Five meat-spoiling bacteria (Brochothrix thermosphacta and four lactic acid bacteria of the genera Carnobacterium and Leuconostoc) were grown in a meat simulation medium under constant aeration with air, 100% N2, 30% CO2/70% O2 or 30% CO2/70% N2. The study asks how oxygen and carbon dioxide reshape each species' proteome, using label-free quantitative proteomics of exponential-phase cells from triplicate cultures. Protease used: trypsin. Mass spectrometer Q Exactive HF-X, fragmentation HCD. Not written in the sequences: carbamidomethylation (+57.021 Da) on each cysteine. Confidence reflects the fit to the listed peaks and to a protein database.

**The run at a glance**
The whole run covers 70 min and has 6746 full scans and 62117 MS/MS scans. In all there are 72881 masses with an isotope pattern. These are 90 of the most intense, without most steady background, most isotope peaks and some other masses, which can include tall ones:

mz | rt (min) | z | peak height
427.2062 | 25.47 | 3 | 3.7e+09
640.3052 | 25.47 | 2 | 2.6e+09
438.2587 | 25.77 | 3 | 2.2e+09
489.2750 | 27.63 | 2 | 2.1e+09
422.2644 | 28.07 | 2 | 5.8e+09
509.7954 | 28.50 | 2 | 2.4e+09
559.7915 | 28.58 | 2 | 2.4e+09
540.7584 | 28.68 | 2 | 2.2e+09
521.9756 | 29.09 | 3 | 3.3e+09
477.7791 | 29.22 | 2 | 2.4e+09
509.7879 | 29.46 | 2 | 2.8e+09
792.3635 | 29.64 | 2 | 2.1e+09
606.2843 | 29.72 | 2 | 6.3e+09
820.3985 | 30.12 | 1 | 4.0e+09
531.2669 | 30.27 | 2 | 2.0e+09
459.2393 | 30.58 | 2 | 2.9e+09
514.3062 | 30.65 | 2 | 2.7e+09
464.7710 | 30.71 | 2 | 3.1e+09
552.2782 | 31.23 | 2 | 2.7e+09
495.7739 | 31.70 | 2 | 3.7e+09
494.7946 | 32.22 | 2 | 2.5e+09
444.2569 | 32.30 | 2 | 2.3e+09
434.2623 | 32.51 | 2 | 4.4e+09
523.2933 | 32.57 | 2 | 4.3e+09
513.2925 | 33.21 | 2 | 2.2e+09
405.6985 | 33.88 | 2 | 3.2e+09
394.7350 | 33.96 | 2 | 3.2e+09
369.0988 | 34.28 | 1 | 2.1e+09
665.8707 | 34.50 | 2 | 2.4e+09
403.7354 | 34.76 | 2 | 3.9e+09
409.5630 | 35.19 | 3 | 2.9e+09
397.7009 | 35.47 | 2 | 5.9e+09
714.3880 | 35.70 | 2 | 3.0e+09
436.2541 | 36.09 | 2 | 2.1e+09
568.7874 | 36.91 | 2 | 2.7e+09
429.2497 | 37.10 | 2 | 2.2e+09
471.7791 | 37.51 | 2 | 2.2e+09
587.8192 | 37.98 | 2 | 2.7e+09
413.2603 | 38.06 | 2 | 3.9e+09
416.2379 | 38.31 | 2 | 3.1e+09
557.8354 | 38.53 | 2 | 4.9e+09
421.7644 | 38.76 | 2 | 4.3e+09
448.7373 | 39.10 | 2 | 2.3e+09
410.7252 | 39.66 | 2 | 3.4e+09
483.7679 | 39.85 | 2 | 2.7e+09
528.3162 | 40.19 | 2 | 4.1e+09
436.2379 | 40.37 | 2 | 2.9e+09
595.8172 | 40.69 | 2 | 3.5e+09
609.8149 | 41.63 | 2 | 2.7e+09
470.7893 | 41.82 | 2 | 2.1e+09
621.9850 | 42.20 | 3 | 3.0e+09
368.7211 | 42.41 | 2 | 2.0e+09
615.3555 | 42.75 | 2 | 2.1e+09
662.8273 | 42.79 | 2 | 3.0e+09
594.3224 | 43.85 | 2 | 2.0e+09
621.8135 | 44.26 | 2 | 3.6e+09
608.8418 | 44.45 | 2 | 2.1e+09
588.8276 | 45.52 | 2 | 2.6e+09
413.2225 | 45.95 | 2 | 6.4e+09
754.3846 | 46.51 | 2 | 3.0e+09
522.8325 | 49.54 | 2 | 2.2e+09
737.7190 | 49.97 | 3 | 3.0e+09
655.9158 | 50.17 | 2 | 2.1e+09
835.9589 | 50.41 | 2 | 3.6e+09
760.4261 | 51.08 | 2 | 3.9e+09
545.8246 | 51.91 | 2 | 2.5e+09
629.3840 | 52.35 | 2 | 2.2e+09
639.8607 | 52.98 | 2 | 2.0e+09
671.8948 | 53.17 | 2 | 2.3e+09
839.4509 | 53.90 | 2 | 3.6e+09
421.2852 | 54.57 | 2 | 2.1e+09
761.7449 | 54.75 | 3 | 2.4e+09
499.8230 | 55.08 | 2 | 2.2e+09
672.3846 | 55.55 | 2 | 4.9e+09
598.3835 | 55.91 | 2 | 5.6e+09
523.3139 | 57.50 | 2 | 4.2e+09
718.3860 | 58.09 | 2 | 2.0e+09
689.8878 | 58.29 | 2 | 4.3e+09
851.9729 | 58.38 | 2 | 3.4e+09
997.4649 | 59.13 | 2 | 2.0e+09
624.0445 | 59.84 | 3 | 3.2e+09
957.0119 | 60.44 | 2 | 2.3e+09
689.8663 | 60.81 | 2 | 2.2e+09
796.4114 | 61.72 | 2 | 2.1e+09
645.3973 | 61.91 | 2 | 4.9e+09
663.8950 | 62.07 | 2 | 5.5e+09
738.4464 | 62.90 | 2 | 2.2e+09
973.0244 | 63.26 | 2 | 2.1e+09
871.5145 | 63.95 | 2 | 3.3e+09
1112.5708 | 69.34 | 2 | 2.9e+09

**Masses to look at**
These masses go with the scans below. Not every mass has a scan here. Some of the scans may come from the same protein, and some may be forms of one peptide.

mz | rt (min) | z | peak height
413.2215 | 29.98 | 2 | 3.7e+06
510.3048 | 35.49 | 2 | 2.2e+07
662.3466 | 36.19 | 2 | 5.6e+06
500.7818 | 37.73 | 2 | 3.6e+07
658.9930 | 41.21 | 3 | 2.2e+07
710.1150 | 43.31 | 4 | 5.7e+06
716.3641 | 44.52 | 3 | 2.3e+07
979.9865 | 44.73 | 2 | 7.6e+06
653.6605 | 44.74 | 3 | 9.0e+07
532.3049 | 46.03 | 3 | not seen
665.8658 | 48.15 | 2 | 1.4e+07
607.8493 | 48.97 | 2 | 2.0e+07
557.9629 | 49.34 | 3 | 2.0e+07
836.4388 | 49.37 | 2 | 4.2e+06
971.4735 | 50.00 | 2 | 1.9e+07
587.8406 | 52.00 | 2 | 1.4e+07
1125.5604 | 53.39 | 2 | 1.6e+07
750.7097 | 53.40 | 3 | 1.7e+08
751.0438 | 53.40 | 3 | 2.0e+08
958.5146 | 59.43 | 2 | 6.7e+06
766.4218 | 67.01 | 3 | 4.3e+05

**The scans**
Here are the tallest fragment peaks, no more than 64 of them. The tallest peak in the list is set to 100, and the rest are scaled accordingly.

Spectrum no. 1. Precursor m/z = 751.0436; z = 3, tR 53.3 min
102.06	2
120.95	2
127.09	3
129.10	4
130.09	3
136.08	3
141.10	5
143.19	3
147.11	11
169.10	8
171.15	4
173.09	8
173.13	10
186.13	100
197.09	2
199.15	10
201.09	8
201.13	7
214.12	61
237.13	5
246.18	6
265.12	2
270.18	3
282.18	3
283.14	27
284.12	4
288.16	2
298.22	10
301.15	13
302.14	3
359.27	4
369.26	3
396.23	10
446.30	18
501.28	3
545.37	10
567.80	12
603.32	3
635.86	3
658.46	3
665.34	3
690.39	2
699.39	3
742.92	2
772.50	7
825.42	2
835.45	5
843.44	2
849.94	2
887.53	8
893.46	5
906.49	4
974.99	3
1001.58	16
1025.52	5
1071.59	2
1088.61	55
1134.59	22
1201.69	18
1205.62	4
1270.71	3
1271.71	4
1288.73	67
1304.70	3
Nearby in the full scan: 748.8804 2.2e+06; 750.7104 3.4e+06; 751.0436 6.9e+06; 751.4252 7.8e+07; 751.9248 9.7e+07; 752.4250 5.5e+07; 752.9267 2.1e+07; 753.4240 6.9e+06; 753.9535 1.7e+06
Peak identities: 147.11 = y1 +K, 849.94 = y14²⁺, 893.46 = y15²⁺ +S, 974.99 = y16²⁺ +Y, 1025.52 = y17²⁺ +T, 201.09 = b2 +AE, 302.14 = b3 +T, 129.10 = y1-H2O, 130.09 = y1-NH3, 173.09 = a2, 102.06 = imm E, 136.08 = imm Y
First choice: AETYSFEDLDKYESLQAIK via the M+1 peak (85%)
Source protein: Ribosome-binding ATPase YchF (ychF, A0A2R8A441)

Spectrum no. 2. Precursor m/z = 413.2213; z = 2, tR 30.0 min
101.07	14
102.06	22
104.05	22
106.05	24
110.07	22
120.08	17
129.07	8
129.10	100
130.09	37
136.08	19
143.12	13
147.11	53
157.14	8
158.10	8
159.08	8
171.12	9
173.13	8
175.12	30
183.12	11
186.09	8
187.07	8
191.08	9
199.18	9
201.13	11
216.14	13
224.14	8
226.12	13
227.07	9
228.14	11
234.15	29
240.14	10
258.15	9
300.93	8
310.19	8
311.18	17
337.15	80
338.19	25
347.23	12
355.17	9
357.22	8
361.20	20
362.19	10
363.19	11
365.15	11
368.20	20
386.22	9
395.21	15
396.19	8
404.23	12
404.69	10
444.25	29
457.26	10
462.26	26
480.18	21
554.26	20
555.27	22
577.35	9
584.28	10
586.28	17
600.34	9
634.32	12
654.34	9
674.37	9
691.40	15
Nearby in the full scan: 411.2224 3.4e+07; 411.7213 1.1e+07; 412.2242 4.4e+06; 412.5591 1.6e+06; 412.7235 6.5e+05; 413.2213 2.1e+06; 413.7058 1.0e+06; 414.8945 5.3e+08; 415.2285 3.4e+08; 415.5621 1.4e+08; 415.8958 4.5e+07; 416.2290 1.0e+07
Peak identities: none
First choice: no reliable match

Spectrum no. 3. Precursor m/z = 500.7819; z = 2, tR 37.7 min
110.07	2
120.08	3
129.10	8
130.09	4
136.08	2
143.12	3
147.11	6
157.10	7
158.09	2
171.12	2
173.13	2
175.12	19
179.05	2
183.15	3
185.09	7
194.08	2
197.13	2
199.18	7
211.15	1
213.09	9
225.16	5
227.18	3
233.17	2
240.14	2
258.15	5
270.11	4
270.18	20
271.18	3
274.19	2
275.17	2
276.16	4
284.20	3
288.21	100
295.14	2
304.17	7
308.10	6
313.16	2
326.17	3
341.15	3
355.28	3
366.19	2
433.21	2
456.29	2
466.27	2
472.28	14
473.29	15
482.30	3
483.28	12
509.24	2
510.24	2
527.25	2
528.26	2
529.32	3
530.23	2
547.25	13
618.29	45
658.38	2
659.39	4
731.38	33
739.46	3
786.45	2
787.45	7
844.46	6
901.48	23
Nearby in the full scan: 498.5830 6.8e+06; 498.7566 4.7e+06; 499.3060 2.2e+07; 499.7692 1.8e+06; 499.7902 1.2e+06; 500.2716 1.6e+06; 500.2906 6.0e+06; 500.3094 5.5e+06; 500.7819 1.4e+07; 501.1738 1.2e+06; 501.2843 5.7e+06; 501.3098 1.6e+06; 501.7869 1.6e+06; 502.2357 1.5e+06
Peak identities: 175.12 = y1 +R, 304.17 = y2 +E, 433.21 = y3 +E, 547.25 = y4 +N, 618.29 = y5 +A, 731.38 = y6 +L, 366.19 = y6²⁺, 844.46 = y7 +L, 901.48 = y8 +G, 157.10 = b2 +VG, 270.18 = b3 +L, 158.09 = y1-NH3, 530.23 = y4-NH3, 129.10 = a2, 284.20 = GLL internal
First choice: VGLLANEER (99%)
Source protein: Threonylcarbamoyl-AMP synthase (CKN69_01320, A0A7Z8D0W4)

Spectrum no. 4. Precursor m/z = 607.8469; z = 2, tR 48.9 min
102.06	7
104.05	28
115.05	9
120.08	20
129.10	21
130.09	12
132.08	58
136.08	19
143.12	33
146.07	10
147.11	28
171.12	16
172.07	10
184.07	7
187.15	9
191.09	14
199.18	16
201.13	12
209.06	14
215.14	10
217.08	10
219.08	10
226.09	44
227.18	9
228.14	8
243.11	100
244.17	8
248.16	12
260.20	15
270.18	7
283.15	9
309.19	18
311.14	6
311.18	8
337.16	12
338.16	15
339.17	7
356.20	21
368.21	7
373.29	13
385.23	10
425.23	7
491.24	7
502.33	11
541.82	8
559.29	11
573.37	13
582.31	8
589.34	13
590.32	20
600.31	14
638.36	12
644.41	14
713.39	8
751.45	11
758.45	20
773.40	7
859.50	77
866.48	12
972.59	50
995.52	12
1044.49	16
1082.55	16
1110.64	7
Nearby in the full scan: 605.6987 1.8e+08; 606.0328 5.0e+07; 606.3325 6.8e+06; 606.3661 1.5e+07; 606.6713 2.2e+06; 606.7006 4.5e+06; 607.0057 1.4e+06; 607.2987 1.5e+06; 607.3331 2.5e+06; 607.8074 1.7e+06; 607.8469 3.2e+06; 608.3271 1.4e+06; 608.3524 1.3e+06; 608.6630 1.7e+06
Peak identities: 147.11 = y1 +K, 260.20 = y2 +L, 373.29 = y3 +L, 502.33 = y4 +E, 573.37 = y5 +A, 644.41 = y6 +A, 758.45 = y7 +N, 859.50 = y8 +T, 972.59 = y9 +I, 243.11 = b2 +NQ, 356.20 = b3 +I, 129.10 = y1-H2O, 130.09 = y1-NH3, 541.82 = y10-H2O²⁺, 226.09 = b2-NH3, 339.17 = b3-NH3, 102.06 = imm E
First choice: NQITNAAELLK (99%)
Source protein: Threonylcarbamoyl-AMP synthase (CKN69_01320, A0A7Z8D0W4)
Probably co-isolated: MSEDLTNYLK/2 at m/z 607.30, with 219.08 = b2, 638.36 = y5, 751.45 = y6, 866.48 = y7, 995.52 = y8, 1082.55 = y9

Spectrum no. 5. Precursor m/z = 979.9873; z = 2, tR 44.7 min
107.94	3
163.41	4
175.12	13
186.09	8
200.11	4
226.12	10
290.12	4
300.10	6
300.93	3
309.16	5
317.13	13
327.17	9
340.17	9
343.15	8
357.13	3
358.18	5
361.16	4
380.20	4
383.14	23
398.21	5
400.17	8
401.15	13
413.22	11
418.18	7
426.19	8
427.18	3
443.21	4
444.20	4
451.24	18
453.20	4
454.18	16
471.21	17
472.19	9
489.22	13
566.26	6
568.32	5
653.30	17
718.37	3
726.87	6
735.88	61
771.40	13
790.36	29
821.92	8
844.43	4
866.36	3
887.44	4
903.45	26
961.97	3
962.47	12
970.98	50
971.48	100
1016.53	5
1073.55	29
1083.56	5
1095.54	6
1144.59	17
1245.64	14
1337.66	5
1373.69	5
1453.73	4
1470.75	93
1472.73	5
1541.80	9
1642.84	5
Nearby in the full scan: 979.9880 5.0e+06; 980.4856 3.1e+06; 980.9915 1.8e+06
Peak identities: 175.12 = y1 +R, 451.24 = y3 +FE, 566.26 = y4 +D, 653.30 = y5 +S, 790.36 = y6 +H, 903.45 = y7 +I, 1016.53 = y8 +I, 1073.55 = y9 +G, 1144.59 = y10 +A, 1245.64 = y11 +T, 1373.69 = y12 +Q, 1470.75 = y13 +P, 735.88 = y13²⁺, 1541.80 = y14 +A, 771.40 = y14²⁺, 1642.84 = y15 +T, 821.92 = y15²⁺, 887.44 = y16²⁺ +M, 186.09 = b2 +QG, 317.13 = b3 +M, 418.18 = b4 +T, 489.22 = b5 +A, 1453.73 = y13-NH3, 726.87 = y13-H2O²⁺, 300.10 = b3-NH3, 400.17 = b4-H2O, 401.15 = b4-NH3, 471.21 = b5-H2O, 472.19 = b5-NH3, 970.98 = prec-H2O²⁺, 971.48 = prec-NH3²⁺, 226.12 = PQ internal, 290.12 = GMT internal, 309.16 = PQT-H2O internal, 327.17 = PQT internal, 358.18 = QTAG internal, 361.16 = GMTA internal, 398.21 = TAPQ internal
First choice: QGMTAPQTAGIIHSDFER (99%)
Source protein: Ribosome-binding ATPase YchF (ychF, A0A2R8A441)

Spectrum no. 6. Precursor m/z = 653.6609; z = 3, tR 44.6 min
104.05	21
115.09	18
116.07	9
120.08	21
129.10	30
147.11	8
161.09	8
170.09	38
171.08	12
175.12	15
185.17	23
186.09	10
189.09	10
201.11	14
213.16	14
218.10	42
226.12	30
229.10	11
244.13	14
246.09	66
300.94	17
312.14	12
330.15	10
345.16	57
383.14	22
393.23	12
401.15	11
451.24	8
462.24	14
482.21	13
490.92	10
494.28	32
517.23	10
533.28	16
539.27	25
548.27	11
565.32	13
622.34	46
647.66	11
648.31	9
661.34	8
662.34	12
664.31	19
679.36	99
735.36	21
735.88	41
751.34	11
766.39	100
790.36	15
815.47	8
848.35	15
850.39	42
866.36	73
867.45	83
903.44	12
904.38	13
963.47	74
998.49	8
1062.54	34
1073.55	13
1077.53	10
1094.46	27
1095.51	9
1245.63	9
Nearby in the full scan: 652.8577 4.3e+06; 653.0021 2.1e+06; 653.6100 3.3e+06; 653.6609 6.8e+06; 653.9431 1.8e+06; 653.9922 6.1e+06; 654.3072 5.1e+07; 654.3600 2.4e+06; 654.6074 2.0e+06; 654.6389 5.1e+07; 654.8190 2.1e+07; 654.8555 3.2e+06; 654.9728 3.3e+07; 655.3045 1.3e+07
The same neutral mass as scan 5, at another charge and at about the same time. The peaks in common include that scan's b2, y1, y3, y6, y7, y9, y11 and y13²⁺.
Peak identities: 175.12 = y1 +R, 451.24 = y3 +FE, 226.12 = y3²⁺, 790.36 = y6 +HSD, 903.44 = y7 +I, 1073.55 = y9 +GI, 1245.63 = y11 +TA, 735.88 = y13²⁺ +PQ, 186.09 = b2 +QG, 401.15 = b4-NH3, 647.66 = prec-H2O³⁺, 104.05 = imm M, 120.08 = imm F
First choice: QGMTAPQTAGIIHSDFER (90%)
Source protein: Ribosome-binding ATPase YchF (ychF, A0A2R8A441)

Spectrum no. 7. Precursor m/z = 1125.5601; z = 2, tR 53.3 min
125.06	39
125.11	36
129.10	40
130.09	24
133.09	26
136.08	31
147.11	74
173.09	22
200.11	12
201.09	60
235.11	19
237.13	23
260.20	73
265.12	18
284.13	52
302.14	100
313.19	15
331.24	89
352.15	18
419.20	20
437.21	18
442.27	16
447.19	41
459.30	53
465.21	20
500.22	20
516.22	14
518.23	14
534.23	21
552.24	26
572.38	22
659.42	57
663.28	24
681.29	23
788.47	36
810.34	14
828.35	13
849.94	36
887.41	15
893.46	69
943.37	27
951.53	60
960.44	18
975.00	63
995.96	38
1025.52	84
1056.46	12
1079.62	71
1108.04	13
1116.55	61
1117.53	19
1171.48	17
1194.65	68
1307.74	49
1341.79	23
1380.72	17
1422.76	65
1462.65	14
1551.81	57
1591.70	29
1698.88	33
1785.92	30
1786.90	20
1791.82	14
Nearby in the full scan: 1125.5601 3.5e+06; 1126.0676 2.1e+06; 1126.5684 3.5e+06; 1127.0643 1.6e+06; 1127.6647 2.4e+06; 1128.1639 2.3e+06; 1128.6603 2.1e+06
Peak identities: 147.11 = y1 +K, 260.20 = y2 +I, 331.24 = y3 +A, 459.30 = y4 +Q, 572.38 = y5 +L, 659.42 = y6 +S, 788.47 = y7 +E, 951.53 = y8 +Y, 1079.62 = y9 +K, 1194.65 = y10 +D, 1307.74 = y11 +L, 1422.76 = y12 +D, 1551.81 = y13 +E, 1698.88 = y14 +F, 849.94 = y14²⁺, 1785.92 = y15 +S, 893.46 = y15²⁺, 975.00 = y16²⁺ +Y, 1025.52 = y17²⁺ +T, 201.09 = b2 +AE, 302.14 = b3 +T, 465.21 = b4 +Y, 552.24 = b5 +S, 828.35 = b7 +FE, 943.37 = b8 +D, 1056.46 = b9 +L, 1171.48 = b10 +D, 1462.65 = b12 +KY, 1591.70 = b13 +E, 1791.82 = b15 +SL, 960.44 = b16²⁺ +Q, 995.96 = b17²⁺ +A, 129.10 = y1-H2O, 130.09 = y1-NH3, 442.27 = y4-NH3, 284.13 = b3-H2O, 447.19 = b4-H2O, 534.23 = b5-H2O, 681.29 = b6-H2O, 810.34 = b7-H2O, 887.41 = b15-H2O²⁺, 173.09 = a2, 437.21 = a4, 1116.55 = prec-H2O²⁺, 200.11 = QA internal, 235.11 = SF internal, 237.13 = TY-CO internal, 265.12 = TY internal, 313.19 = LQA internal, 352.15 = TYS internal, 136.08 = imm Y
First choice: AETYSFEDLDKYESLQAIK (99%)
Source protein: Ribosome-binding ATPase YchF (ychF, A0A2R8A441)

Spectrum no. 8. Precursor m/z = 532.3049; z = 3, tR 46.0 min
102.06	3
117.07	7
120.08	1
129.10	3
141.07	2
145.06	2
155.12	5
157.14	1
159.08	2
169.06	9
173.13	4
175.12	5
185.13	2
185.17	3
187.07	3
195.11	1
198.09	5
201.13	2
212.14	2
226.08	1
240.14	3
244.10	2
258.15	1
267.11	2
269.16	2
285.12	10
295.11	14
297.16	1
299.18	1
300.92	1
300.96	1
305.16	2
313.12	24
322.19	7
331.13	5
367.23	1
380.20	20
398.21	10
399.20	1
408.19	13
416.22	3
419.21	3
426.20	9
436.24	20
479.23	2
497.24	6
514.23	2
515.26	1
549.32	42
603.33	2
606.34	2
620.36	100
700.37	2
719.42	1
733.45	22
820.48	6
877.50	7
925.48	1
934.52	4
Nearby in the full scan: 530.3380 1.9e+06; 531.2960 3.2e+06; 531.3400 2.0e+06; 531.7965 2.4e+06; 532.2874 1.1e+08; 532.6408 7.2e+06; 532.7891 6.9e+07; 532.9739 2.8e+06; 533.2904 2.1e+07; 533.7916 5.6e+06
Peak identities: 925.48 = y8, 258.15 = y2-H2O, 185.17 = a2
First choice: VIGSISIDQHLVGEK (60%)
Source protein: Threonylcarbamoyl-AMP synthase (CKN69_01320, A0A7Z8D0W4), if the peptide is right

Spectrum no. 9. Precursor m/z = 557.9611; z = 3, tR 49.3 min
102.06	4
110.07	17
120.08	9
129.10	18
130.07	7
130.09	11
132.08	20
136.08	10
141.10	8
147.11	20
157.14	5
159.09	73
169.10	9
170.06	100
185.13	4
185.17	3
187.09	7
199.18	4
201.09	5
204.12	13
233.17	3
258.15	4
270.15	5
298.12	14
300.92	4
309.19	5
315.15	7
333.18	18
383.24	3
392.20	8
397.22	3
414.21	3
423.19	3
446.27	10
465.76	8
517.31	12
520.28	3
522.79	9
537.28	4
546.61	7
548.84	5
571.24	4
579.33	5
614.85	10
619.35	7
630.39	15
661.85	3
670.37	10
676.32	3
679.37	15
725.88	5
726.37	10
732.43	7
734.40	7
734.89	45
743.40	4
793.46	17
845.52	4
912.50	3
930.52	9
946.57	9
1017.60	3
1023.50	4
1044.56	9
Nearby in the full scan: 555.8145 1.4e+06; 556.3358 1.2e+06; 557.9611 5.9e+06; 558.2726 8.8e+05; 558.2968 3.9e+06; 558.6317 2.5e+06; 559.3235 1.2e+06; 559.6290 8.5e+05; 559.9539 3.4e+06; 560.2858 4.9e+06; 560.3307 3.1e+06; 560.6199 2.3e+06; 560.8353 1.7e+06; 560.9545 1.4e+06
Peak identities: 147.11 = y1 +K, 333.18 = y3 +GE, 446.27 = y4 +L, 517.31 = y5 +A, 630.39 = y6 +L, 793.46 = y7 +Y, 930.52 = y8 +H, 465.76 = y8²⁺, 1044.56 = y9 +N, 522.79 = y9²⁺, 579.33 = y10²⁺ +I, 614.85 = y11²⁺ +A, 679.37 = y12²⁺ +E, 743.40 = y13²⁺ +Q, 315.15 = b2 +WQ, 129.10 = y1-H2O, 130.09 = y1-NH3, 258.15 = y2-H2O, 130.07 = y2-NH3²⁺, 912.50 = y8-H2O, 670.37 = y12-H2O²⁺, 734.40 = y13-H2O²⁺, 734.89 = y13-NH3²⁺, 298.12 = b2-NH3, 157.14 = AI-CO internal, 185.13 = AI internal, 201.09 = EA internal, 102.06 = imm E, 110.07 = imm H, 136.08 = imm Y, 159.09 = imm W
First choice: WQEAINHYLALGEK (99%)
Source protein: Threonylcarbamoyl-AMP synthase (CKN69_01320, A0A7Z8D0W4)

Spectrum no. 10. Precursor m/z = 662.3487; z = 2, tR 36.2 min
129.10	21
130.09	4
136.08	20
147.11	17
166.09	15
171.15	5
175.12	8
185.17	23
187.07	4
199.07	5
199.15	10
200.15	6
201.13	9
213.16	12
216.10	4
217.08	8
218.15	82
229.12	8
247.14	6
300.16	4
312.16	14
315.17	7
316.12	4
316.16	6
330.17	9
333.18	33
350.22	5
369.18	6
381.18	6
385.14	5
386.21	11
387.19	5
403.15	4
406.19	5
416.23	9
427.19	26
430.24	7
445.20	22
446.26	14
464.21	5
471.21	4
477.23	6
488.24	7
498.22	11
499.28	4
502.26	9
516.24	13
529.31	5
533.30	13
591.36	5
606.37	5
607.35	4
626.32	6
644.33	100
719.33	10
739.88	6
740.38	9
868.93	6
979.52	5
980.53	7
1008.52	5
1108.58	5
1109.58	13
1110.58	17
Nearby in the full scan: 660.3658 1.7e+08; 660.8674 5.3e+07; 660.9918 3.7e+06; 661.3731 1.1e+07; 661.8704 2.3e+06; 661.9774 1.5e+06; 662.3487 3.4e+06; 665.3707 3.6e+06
Peak identities: none
First choice: unknown

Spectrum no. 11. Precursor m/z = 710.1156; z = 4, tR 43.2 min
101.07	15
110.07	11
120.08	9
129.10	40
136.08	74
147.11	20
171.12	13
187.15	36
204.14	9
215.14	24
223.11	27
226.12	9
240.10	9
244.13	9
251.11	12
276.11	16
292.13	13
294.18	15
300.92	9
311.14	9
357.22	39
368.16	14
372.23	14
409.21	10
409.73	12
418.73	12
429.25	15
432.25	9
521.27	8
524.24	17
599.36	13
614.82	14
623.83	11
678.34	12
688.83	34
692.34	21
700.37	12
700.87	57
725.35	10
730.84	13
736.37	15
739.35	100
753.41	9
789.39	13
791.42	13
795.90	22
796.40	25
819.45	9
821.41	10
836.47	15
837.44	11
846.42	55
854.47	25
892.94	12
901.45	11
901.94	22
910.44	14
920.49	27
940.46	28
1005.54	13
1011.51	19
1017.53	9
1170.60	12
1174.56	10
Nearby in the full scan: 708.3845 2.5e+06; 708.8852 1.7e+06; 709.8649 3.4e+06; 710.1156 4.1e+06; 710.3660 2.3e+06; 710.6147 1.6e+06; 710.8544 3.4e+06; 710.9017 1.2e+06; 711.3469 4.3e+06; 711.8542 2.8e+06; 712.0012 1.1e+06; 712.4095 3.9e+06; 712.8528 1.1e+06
Peak identities: none
First choice: unassigned

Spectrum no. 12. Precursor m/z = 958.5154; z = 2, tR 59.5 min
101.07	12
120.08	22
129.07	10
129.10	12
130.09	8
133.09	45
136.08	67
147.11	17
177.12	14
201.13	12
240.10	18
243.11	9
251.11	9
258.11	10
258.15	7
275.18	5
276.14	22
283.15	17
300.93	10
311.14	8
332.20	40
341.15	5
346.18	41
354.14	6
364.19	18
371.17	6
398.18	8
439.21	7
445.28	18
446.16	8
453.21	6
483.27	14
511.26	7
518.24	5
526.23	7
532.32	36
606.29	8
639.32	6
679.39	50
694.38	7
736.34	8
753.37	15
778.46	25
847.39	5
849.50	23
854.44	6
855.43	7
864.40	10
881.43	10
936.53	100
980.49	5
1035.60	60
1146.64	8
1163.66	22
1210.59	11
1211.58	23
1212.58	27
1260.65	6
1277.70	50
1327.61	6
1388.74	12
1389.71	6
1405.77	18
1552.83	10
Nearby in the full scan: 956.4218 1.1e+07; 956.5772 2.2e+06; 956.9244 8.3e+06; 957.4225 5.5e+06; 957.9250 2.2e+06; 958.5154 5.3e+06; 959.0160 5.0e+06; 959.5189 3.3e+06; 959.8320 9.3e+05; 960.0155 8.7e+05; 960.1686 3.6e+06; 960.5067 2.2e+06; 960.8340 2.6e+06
Peak identities: 147.11 = y1 +K, 275.18 = y2 +Q, 332.20 = y3 +G, 445.28 = y4 +L, 532.32 = y5 +S, 679.39 = y6 +F, 778.46 = y7 +V, 936.53 = y9 +SA, 1035.60 = y10 +V, 1163.66 = y11 +Q, 1277.70 = y12 +N, 1405.77 = y13 +Q, 1552.83 = y14 +F, 201.13 = b2 +IS, 364.19 = b3 +Y, 511.26 = b4 +F, 639.32 = b5 +Q, 753.37 = b6 +N, 881.43 = b7 +Q, 980.49 = b8 +V, 129.10 = y1-H2O, 130.09 = y1-NH3, 258.15 = y2-NH3, 1146.64 = y11-NH3, 1388.74 = y13-NH3, 694.38 = y13-H2O²⁺, 346.18 = b3-H2O, 736.34 = b6-NH3, 864.40 = b7-NH3, 483.27 = a4, 243.11 = QN internal, 251.11 = SY internal, 276.14 = FQ internal, 283.15 = YF-CO internal, 311.14 = YF internal, 371.17 = QNQ internal, 398.18 = SYF internal, 518.24 = FQNQ internal, 526.23 = SYFQ internal, 101.07 = imm Q, 120.08 = imm F, 136.08 = imm Y
First choice: ISYFQNQVSAVFSLGQK (99%)
Source protein: Threonylcarbamoyl-AMP synthase (CKN69_01320, A0A7Z8D0W4)

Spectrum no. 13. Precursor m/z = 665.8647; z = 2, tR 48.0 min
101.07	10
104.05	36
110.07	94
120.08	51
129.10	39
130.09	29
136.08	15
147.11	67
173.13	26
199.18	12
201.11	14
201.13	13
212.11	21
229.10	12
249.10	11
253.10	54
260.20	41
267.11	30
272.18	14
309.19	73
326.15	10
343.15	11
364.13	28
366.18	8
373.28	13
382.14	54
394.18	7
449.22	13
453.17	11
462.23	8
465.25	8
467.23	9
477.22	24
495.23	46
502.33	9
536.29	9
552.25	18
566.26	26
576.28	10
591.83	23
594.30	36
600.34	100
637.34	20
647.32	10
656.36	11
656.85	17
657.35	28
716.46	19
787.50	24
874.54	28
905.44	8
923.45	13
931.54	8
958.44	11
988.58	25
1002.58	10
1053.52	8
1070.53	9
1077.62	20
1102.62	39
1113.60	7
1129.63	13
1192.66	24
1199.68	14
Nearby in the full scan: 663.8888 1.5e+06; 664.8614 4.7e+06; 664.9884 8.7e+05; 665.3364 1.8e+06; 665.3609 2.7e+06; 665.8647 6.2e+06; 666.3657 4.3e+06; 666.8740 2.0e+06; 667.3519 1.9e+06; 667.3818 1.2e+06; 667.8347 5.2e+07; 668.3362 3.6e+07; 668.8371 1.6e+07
Peak identities: 147.11 = y1 +K, 260.20 = y2 +I, 373.28 = y3 +L, 502.33 = y4 +E, 716.46 = y6 +TL, 787.50 = y7 +A, 874.54 = y8 +S, 988.58 = y9 +N, 1102.62 = y10 +N, 1199.68 = y11 +P, 600.34 = y11²⁺, 229.10 = b2 +MP, 343.15 = b3 +N, 958.44 = b9, 129.10 = y1-H2O, 130.09 = y1-NH3, 591.83 = y11-NH3²⁺, 1053.52 = b10-H2O, 201.11 = a2, 656.85 = prec-H2O²⁺, 657.35 = prec-NH3²⁺, 104.05 = imm M
First choice: MPNNSATLELIK (99%)
Source protein: Threonylcarbamoyl-AMP synthase (CKN69_01320, A0A7Z8D0W4)

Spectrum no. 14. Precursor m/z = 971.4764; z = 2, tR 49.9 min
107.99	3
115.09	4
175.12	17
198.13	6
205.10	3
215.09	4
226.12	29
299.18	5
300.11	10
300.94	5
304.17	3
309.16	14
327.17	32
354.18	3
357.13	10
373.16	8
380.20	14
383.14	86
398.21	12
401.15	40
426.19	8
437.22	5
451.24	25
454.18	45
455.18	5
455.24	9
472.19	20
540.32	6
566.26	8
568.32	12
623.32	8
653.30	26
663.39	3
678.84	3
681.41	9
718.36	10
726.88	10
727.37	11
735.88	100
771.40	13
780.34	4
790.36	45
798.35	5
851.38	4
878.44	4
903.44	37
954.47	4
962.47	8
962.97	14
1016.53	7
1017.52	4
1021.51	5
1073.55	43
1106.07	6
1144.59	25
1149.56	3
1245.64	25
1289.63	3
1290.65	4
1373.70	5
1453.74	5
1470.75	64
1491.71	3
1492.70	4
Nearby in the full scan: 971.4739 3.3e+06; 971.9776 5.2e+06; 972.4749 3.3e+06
Relative to scan 5, this peptide measures about 17.02 Da lighter. Recurring here: scan 5's y8, y9, y10, y11, y12, y13, y13²⁺ and y14²⁺. Moved by the same mass: scan 5's b3 to 300.11, b4 to 401.15, b5 to 472.19.
Peak identities: 175.12 = y1 +R, 304.17 = y2 +E, 451.24 = y3 +F, 566.26 = y4 +D, 653.30 = y5 +S, 790.36 = y6 +H, 903.44 = y7 +I, 1016.53 = y8 +I, 1073.55 = y9 +G, 1144.59 = y10 +A, 1245.64 = y11 +T, 623.32 = y11²⁺, 1373.70 = y12 +Q, 1470.75 = y13 +P, 735.88 = y13²⁺, 771.40 = y14²⁺ +A, 300.11 = b3 +(-17.03)-QGM, 401.15 = b4 +T, 472.19 = b5 +A, 798.35 = b8 +PQT, 1491.71 = b15, 678.84 = y12-NH3²⁺, 1453.74 = y13-NH3, 726.88 = y13-H2O²⁺, 727.37 = y13-NH3²⁺, 878.44 = y16-H2O²⁺, 383.14 = b4-H2O, 454.18 = b5-H2O, 780.34 = b8-H2O, 851.38 = b9-H2O, 373.16 = a4, 962.47 = prec-H2O²⁺, 198.13 = PQ-CO internal, 226.12 = PQ internal, 309.16 = PQT-H2O internal, 327.17 = PQT internal, 398.21 = TAPQ internal, 568.32 = PQTAGI internal, 962.97 = prec-H2O²⁺+i, 1492.70 = b15+i
First choice: (-17.03)-QGMTAPQTAGIIHSDFER (99%)
Source protein: Ribosome-binding ATPase YchF (ychF, A0A2R8A441)

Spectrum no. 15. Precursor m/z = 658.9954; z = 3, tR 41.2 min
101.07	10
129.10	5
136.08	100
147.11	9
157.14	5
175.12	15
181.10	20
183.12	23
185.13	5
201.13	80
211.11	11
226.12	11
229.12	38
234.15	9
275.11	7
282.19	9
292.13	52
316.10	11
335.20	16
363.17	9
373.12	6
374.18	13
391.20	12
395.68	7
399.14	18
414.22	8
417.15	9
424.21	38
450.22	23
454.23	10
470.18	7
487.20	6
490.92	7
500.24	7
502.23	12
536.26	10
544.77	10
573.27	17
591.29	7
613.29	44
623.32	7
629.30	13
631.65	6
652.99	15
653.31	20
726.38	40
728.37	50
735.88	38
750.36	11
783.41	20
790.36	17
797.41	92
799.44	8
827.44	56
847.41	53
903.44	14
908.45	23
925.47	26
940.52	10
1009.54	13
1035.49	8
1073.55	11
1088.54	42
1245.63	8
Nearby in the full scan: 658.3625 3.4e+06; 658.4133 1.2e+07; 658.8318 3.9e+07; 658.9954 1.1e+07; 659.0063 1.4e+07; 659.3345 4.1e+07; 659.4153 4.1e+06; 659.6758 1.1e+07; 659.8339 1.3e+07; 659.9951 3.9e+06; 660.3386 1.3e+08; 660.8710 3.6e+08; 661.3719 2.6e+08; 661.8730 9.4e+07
Relative to scan 6, this peptide measures about 16.00 Da heavier. Shared peaks include that scan's y1, y3²⁺, y6, y7, y9, y11 and y13²⁺.
Peak identities: 175.12 = y1 +R, 226.12 = y3²⁺ +FE, 790.36 = y6 +HSD, 395.68 = y6²⁺, 903.44 = y7 +I, 1073.55 = y9 +GI, 1245.63 = y11 +TA, 623.32 = y11²⁺, 735.88 = y13²⁺ +PQ, 316.10 = b3-NH3, 417.15 = b4-NH3, 487.20 = b5-H2O, 101.07 = a1, 652.99 = prec-H2O³⁺, 653.31 = prec-NH3³⁺
First choice: QGM(+15.99)TAPQTAGIIHSDFER (90%)
Source protein: Ribosome-binding ATPase YchF (ychF, A0A2R8A441)
Probably co-isolated: EVYQALYDTSK/2 at m/z 658.83, with 147.11 = y1, 229.12 = b2, 234.15 = y2, 335.20 = y3, 450.22 = y4, 591.29 = b5, 613.29 = y5, 726.38 = y6, 797.41 = y7, 925.47 = y8, 1088.54 = y9

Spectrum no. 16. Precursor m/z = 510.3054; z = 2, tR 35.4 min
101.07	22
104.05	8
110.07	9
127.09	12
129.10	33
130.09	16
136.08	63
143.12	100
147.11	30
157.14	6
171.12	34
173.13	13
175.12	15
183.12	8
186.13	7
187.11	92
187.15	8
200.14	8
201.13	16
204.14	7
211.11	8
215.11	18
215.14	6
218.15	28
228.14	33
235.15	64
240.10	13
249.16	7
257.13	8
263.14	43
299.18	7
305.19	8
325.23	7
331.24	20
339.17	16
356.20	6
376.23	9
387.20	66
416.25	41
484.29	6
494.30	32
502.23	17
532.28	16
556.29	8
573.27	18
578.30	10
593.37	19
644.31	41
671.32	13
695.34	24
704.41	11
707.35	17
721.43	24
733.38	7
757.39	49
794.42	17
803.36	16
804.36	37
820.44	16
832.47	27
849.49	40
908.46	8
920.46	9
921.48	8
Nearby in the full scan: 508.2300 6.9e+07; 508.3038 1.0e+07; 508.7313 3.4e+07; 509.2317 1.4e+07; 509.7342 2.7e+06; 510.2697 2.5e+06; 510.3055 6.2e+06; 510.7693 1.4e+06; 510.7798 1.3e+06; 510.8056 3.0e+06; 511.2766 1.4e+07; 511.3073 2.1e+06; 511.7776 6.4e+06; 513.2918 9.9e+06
Peak identities: 147.11 = y1 +K, 218.15 = y2 +A, 331.24 = y3 +L, 494.30 = y4 +Y, 593.37 = y5 +V, 721.43 = y6 +Q, 849.49 = y7 +Q, 171.12 = b2 +AV, 299.18 = b3 +Q, 129.10 = y1-H2O, 130.09 = y1-NH3, 200.14 = y2-H2O, 201.13 = y2-NH3, 704.41 = y6-NH3, 832.47 = y7-NH3, 143.12 = a2, 356.20 = VQQ internal, 376.23 = VYL internal, 101.07 = imm Q, 136.08 = imm Y
First choice: AVQQVYLAK (99%)
Source protein: Threonylcarbamoyl-AMP synthase (CKN69_01320, A0A7Z8D0W4)
Probably co-isolated: INVYGDNVK/2 at m/z 511.27, with 228.14 = b2, 532.28 = y5, 695.34 = y6, 794.42 = y7, 908.46 = y8

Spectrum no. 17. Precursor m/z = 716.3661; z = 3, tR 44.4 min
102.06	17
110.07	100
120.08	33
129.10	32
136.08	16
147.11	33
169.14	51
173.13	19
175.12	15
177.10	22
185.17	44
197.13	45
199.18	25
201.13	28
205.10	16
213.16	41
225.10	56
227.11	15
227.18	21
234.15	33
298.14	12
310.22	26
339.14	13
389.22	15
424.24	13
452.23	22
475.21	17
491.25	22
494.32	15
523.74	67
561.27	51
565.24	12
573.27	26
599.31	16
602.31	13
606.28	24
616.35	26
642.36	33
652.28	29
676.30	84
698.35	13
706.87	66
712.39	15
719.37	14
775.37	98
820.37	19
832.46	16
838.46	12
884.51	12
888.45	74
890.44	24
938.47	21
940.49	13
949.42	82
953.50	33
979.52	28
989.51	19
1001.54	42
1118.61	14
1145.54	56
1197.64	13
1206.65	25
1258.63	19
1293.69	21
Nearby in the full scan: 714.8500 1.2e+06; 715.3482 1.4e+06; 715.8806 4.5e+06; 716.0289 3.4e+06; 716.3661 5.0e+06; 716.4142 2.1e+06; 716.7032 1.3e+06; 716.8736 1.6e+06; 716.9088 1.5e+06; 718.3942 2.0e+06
Peak identities: 147.11 = y1 +K, 389.22 = y3 +NQ, 561.27 = y5 +GD, 676.30 = y6 +D, 775.37 = y7 +V, 888.45 = y8 +I, 1001.54 = y9 +I, 565.24 = b4, 652.28 = b5 +S, 820.37 = b7 +PA, 949.42 = b8 +E, 475.21 = b8²⁺, 523.74 = b9²⁺ +P, 1145.54 = b10 +V, 573.27 = b10²⁺, 1258.63 = b11 +I, 129.10 = y1-H2O, 169.14 = PV-CO internal, 185.17 = VI-CO internal, 197.13 = PV internal, 199.18 = II-CO internal, 213.16 = VI internal, 227.11 = EP internal, 227.18 = II internal, 298.14 = PAE internal, 310.22 = PVI internal, 102.06 = imm E, 110.07 = imm H, 136.08 = imm Y
First choice: YTHYSPAEPVIIVDGDNQK via the M+1 peak (99%)
Source protein: Threonylcarbamoyl-AMP synthase (CKN69_01320, A0A7Z8D0W4)

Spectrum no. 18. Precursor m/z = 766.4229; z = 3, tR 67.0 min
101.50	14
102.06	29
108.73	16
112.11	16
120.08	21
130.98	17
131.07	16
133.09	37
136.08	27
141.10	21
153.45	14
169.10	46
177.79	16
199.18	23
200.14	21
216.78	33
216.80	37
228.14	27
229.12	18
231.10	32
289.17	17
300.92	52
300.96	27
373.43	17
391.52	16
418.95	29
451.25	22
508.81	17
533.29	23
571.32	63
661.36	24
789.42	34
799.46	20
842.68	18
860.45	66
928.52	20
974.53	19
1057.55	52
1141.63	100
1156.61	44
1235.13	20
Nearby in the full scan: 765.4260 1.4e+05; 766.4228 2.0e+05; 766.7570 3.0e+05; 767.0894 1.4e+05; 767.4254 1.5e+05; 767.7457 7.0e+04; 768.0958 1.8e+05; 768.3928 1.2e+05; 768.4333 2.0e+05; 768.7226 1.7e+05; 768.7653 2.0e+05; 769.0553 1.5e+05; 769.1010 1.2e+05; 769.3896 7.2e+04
Peak identities: 289.17 = y2 +NR, 533.29 = y4 +LM, 661.36 = y5 +Q, 789.42 = y6 +Q, 860.45 = y7 +A, 1141.63 = y10 +PAI, 571.32 = y10²⁺, 799.46 = b7, 928.52 = b8 +E, 1057.55 = b9 +E, 1156.61 = b10 +V, 102.06 = imm E
First choice: KELTDLVEEVPAIAQQLMNR (90%)
Source protein: Threonylcarbamoyl-AMP synthase (CKN69_01320, A0A7Z8D0W4)

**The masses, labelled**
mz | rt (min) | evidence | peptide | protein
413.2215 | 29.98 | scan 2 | not assigned | -
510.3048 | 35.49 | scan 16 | AVQQVYLAK | Threonylcarbamoyl-AMP synthase (A0A7Z8D0W4)
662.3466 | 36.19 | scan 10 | not assigned | -
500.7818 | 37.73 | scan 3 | VGLLANEER | Threonylcarbamoyl-AMP synthase (A0A7Z8D0W4)
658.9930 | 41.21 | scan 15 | QGM(+15.99)TAPQTAGIIHSDFER | ychF
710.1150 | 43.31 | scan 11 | not assigned | -
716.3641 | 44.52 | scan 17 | YTHYSPAEPVIIVDGDNQK via the M+1 peak | Threonylcarbamoyl-AMP synthase (A0A7Z8D0W4)
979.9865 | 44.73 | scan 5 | QGMTAPQTAGIIHSDFER | ychF
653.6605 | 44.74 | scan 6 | QGMTAPQTAGIIHSDFER | ychF
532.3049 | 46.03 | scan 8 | VIGSISIDQHLVGEK (uncertain) | Threonylcarbamoyl-AMP synthase (A0A7Z8D0W4), if the peptide is right
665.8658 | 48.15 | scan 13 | MPNNSATLELIK | Threonylcarbamoyl-AMP synthase (A0A7Z8D0W4)
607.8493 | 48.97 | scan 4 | NQITNAAELLK | Threonylcarbamoyl-AMP synthase (A0A7Z8D0W4)
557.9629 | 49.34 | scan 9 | WQEAINHYLALGEK | Threonylcarbamoyl-AMP synthase (A0A7Z8D0W4)
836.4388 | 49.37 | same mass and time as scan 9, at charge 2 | WQEAINHYLALGEK | Threonylcarbamoyl-AMP synthase (A0A7Z8D0W4)
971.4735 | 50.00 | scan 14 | (-17.03)-QGMTAPQTAGIIHSDFER | ychF
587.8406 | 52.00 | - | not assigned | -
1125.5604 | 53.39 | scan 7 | AETYSFEDLDKYESLQAIK | ychF
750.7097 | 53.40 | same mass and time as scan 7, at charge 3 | AETYSFEDLDKYESLQAIK | ychF
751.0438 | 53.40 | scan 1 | AETYSFEDLDKYESLQAIK via the M+1 peak | ychF
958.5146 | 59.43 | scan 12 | ISYFQNQVSAVFSLGQK | Threonylcarbamoyl-AMP synthase (A0A7Z8D0W4)
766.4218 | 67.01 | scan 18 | KELTDLVEEVPAIAQQLMNR | Threonylcarbamoyl-AMP synthase (A0A7Z8D0W4)

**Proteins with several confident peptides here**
- Scans 1, 5, 6, 7, 14 and 15: 2 peptides of Ribosome-binding ATPase YchF (ychF, A0A2R8A441). These scans cover residues 300-317 and 322-340 of its 366 residues.
- Scans 3, 4, 9, 12, 13, 16, 17 and 18: 8 peptides of Threonylcarbamoyl-AMP synthase (CKN69_01320, A0A7Z8D0W4). These scans cover residues 9-19, 43-51, 67-86, 118-129 and 228-286 of its 338 residues. Scan 8 may belong here too.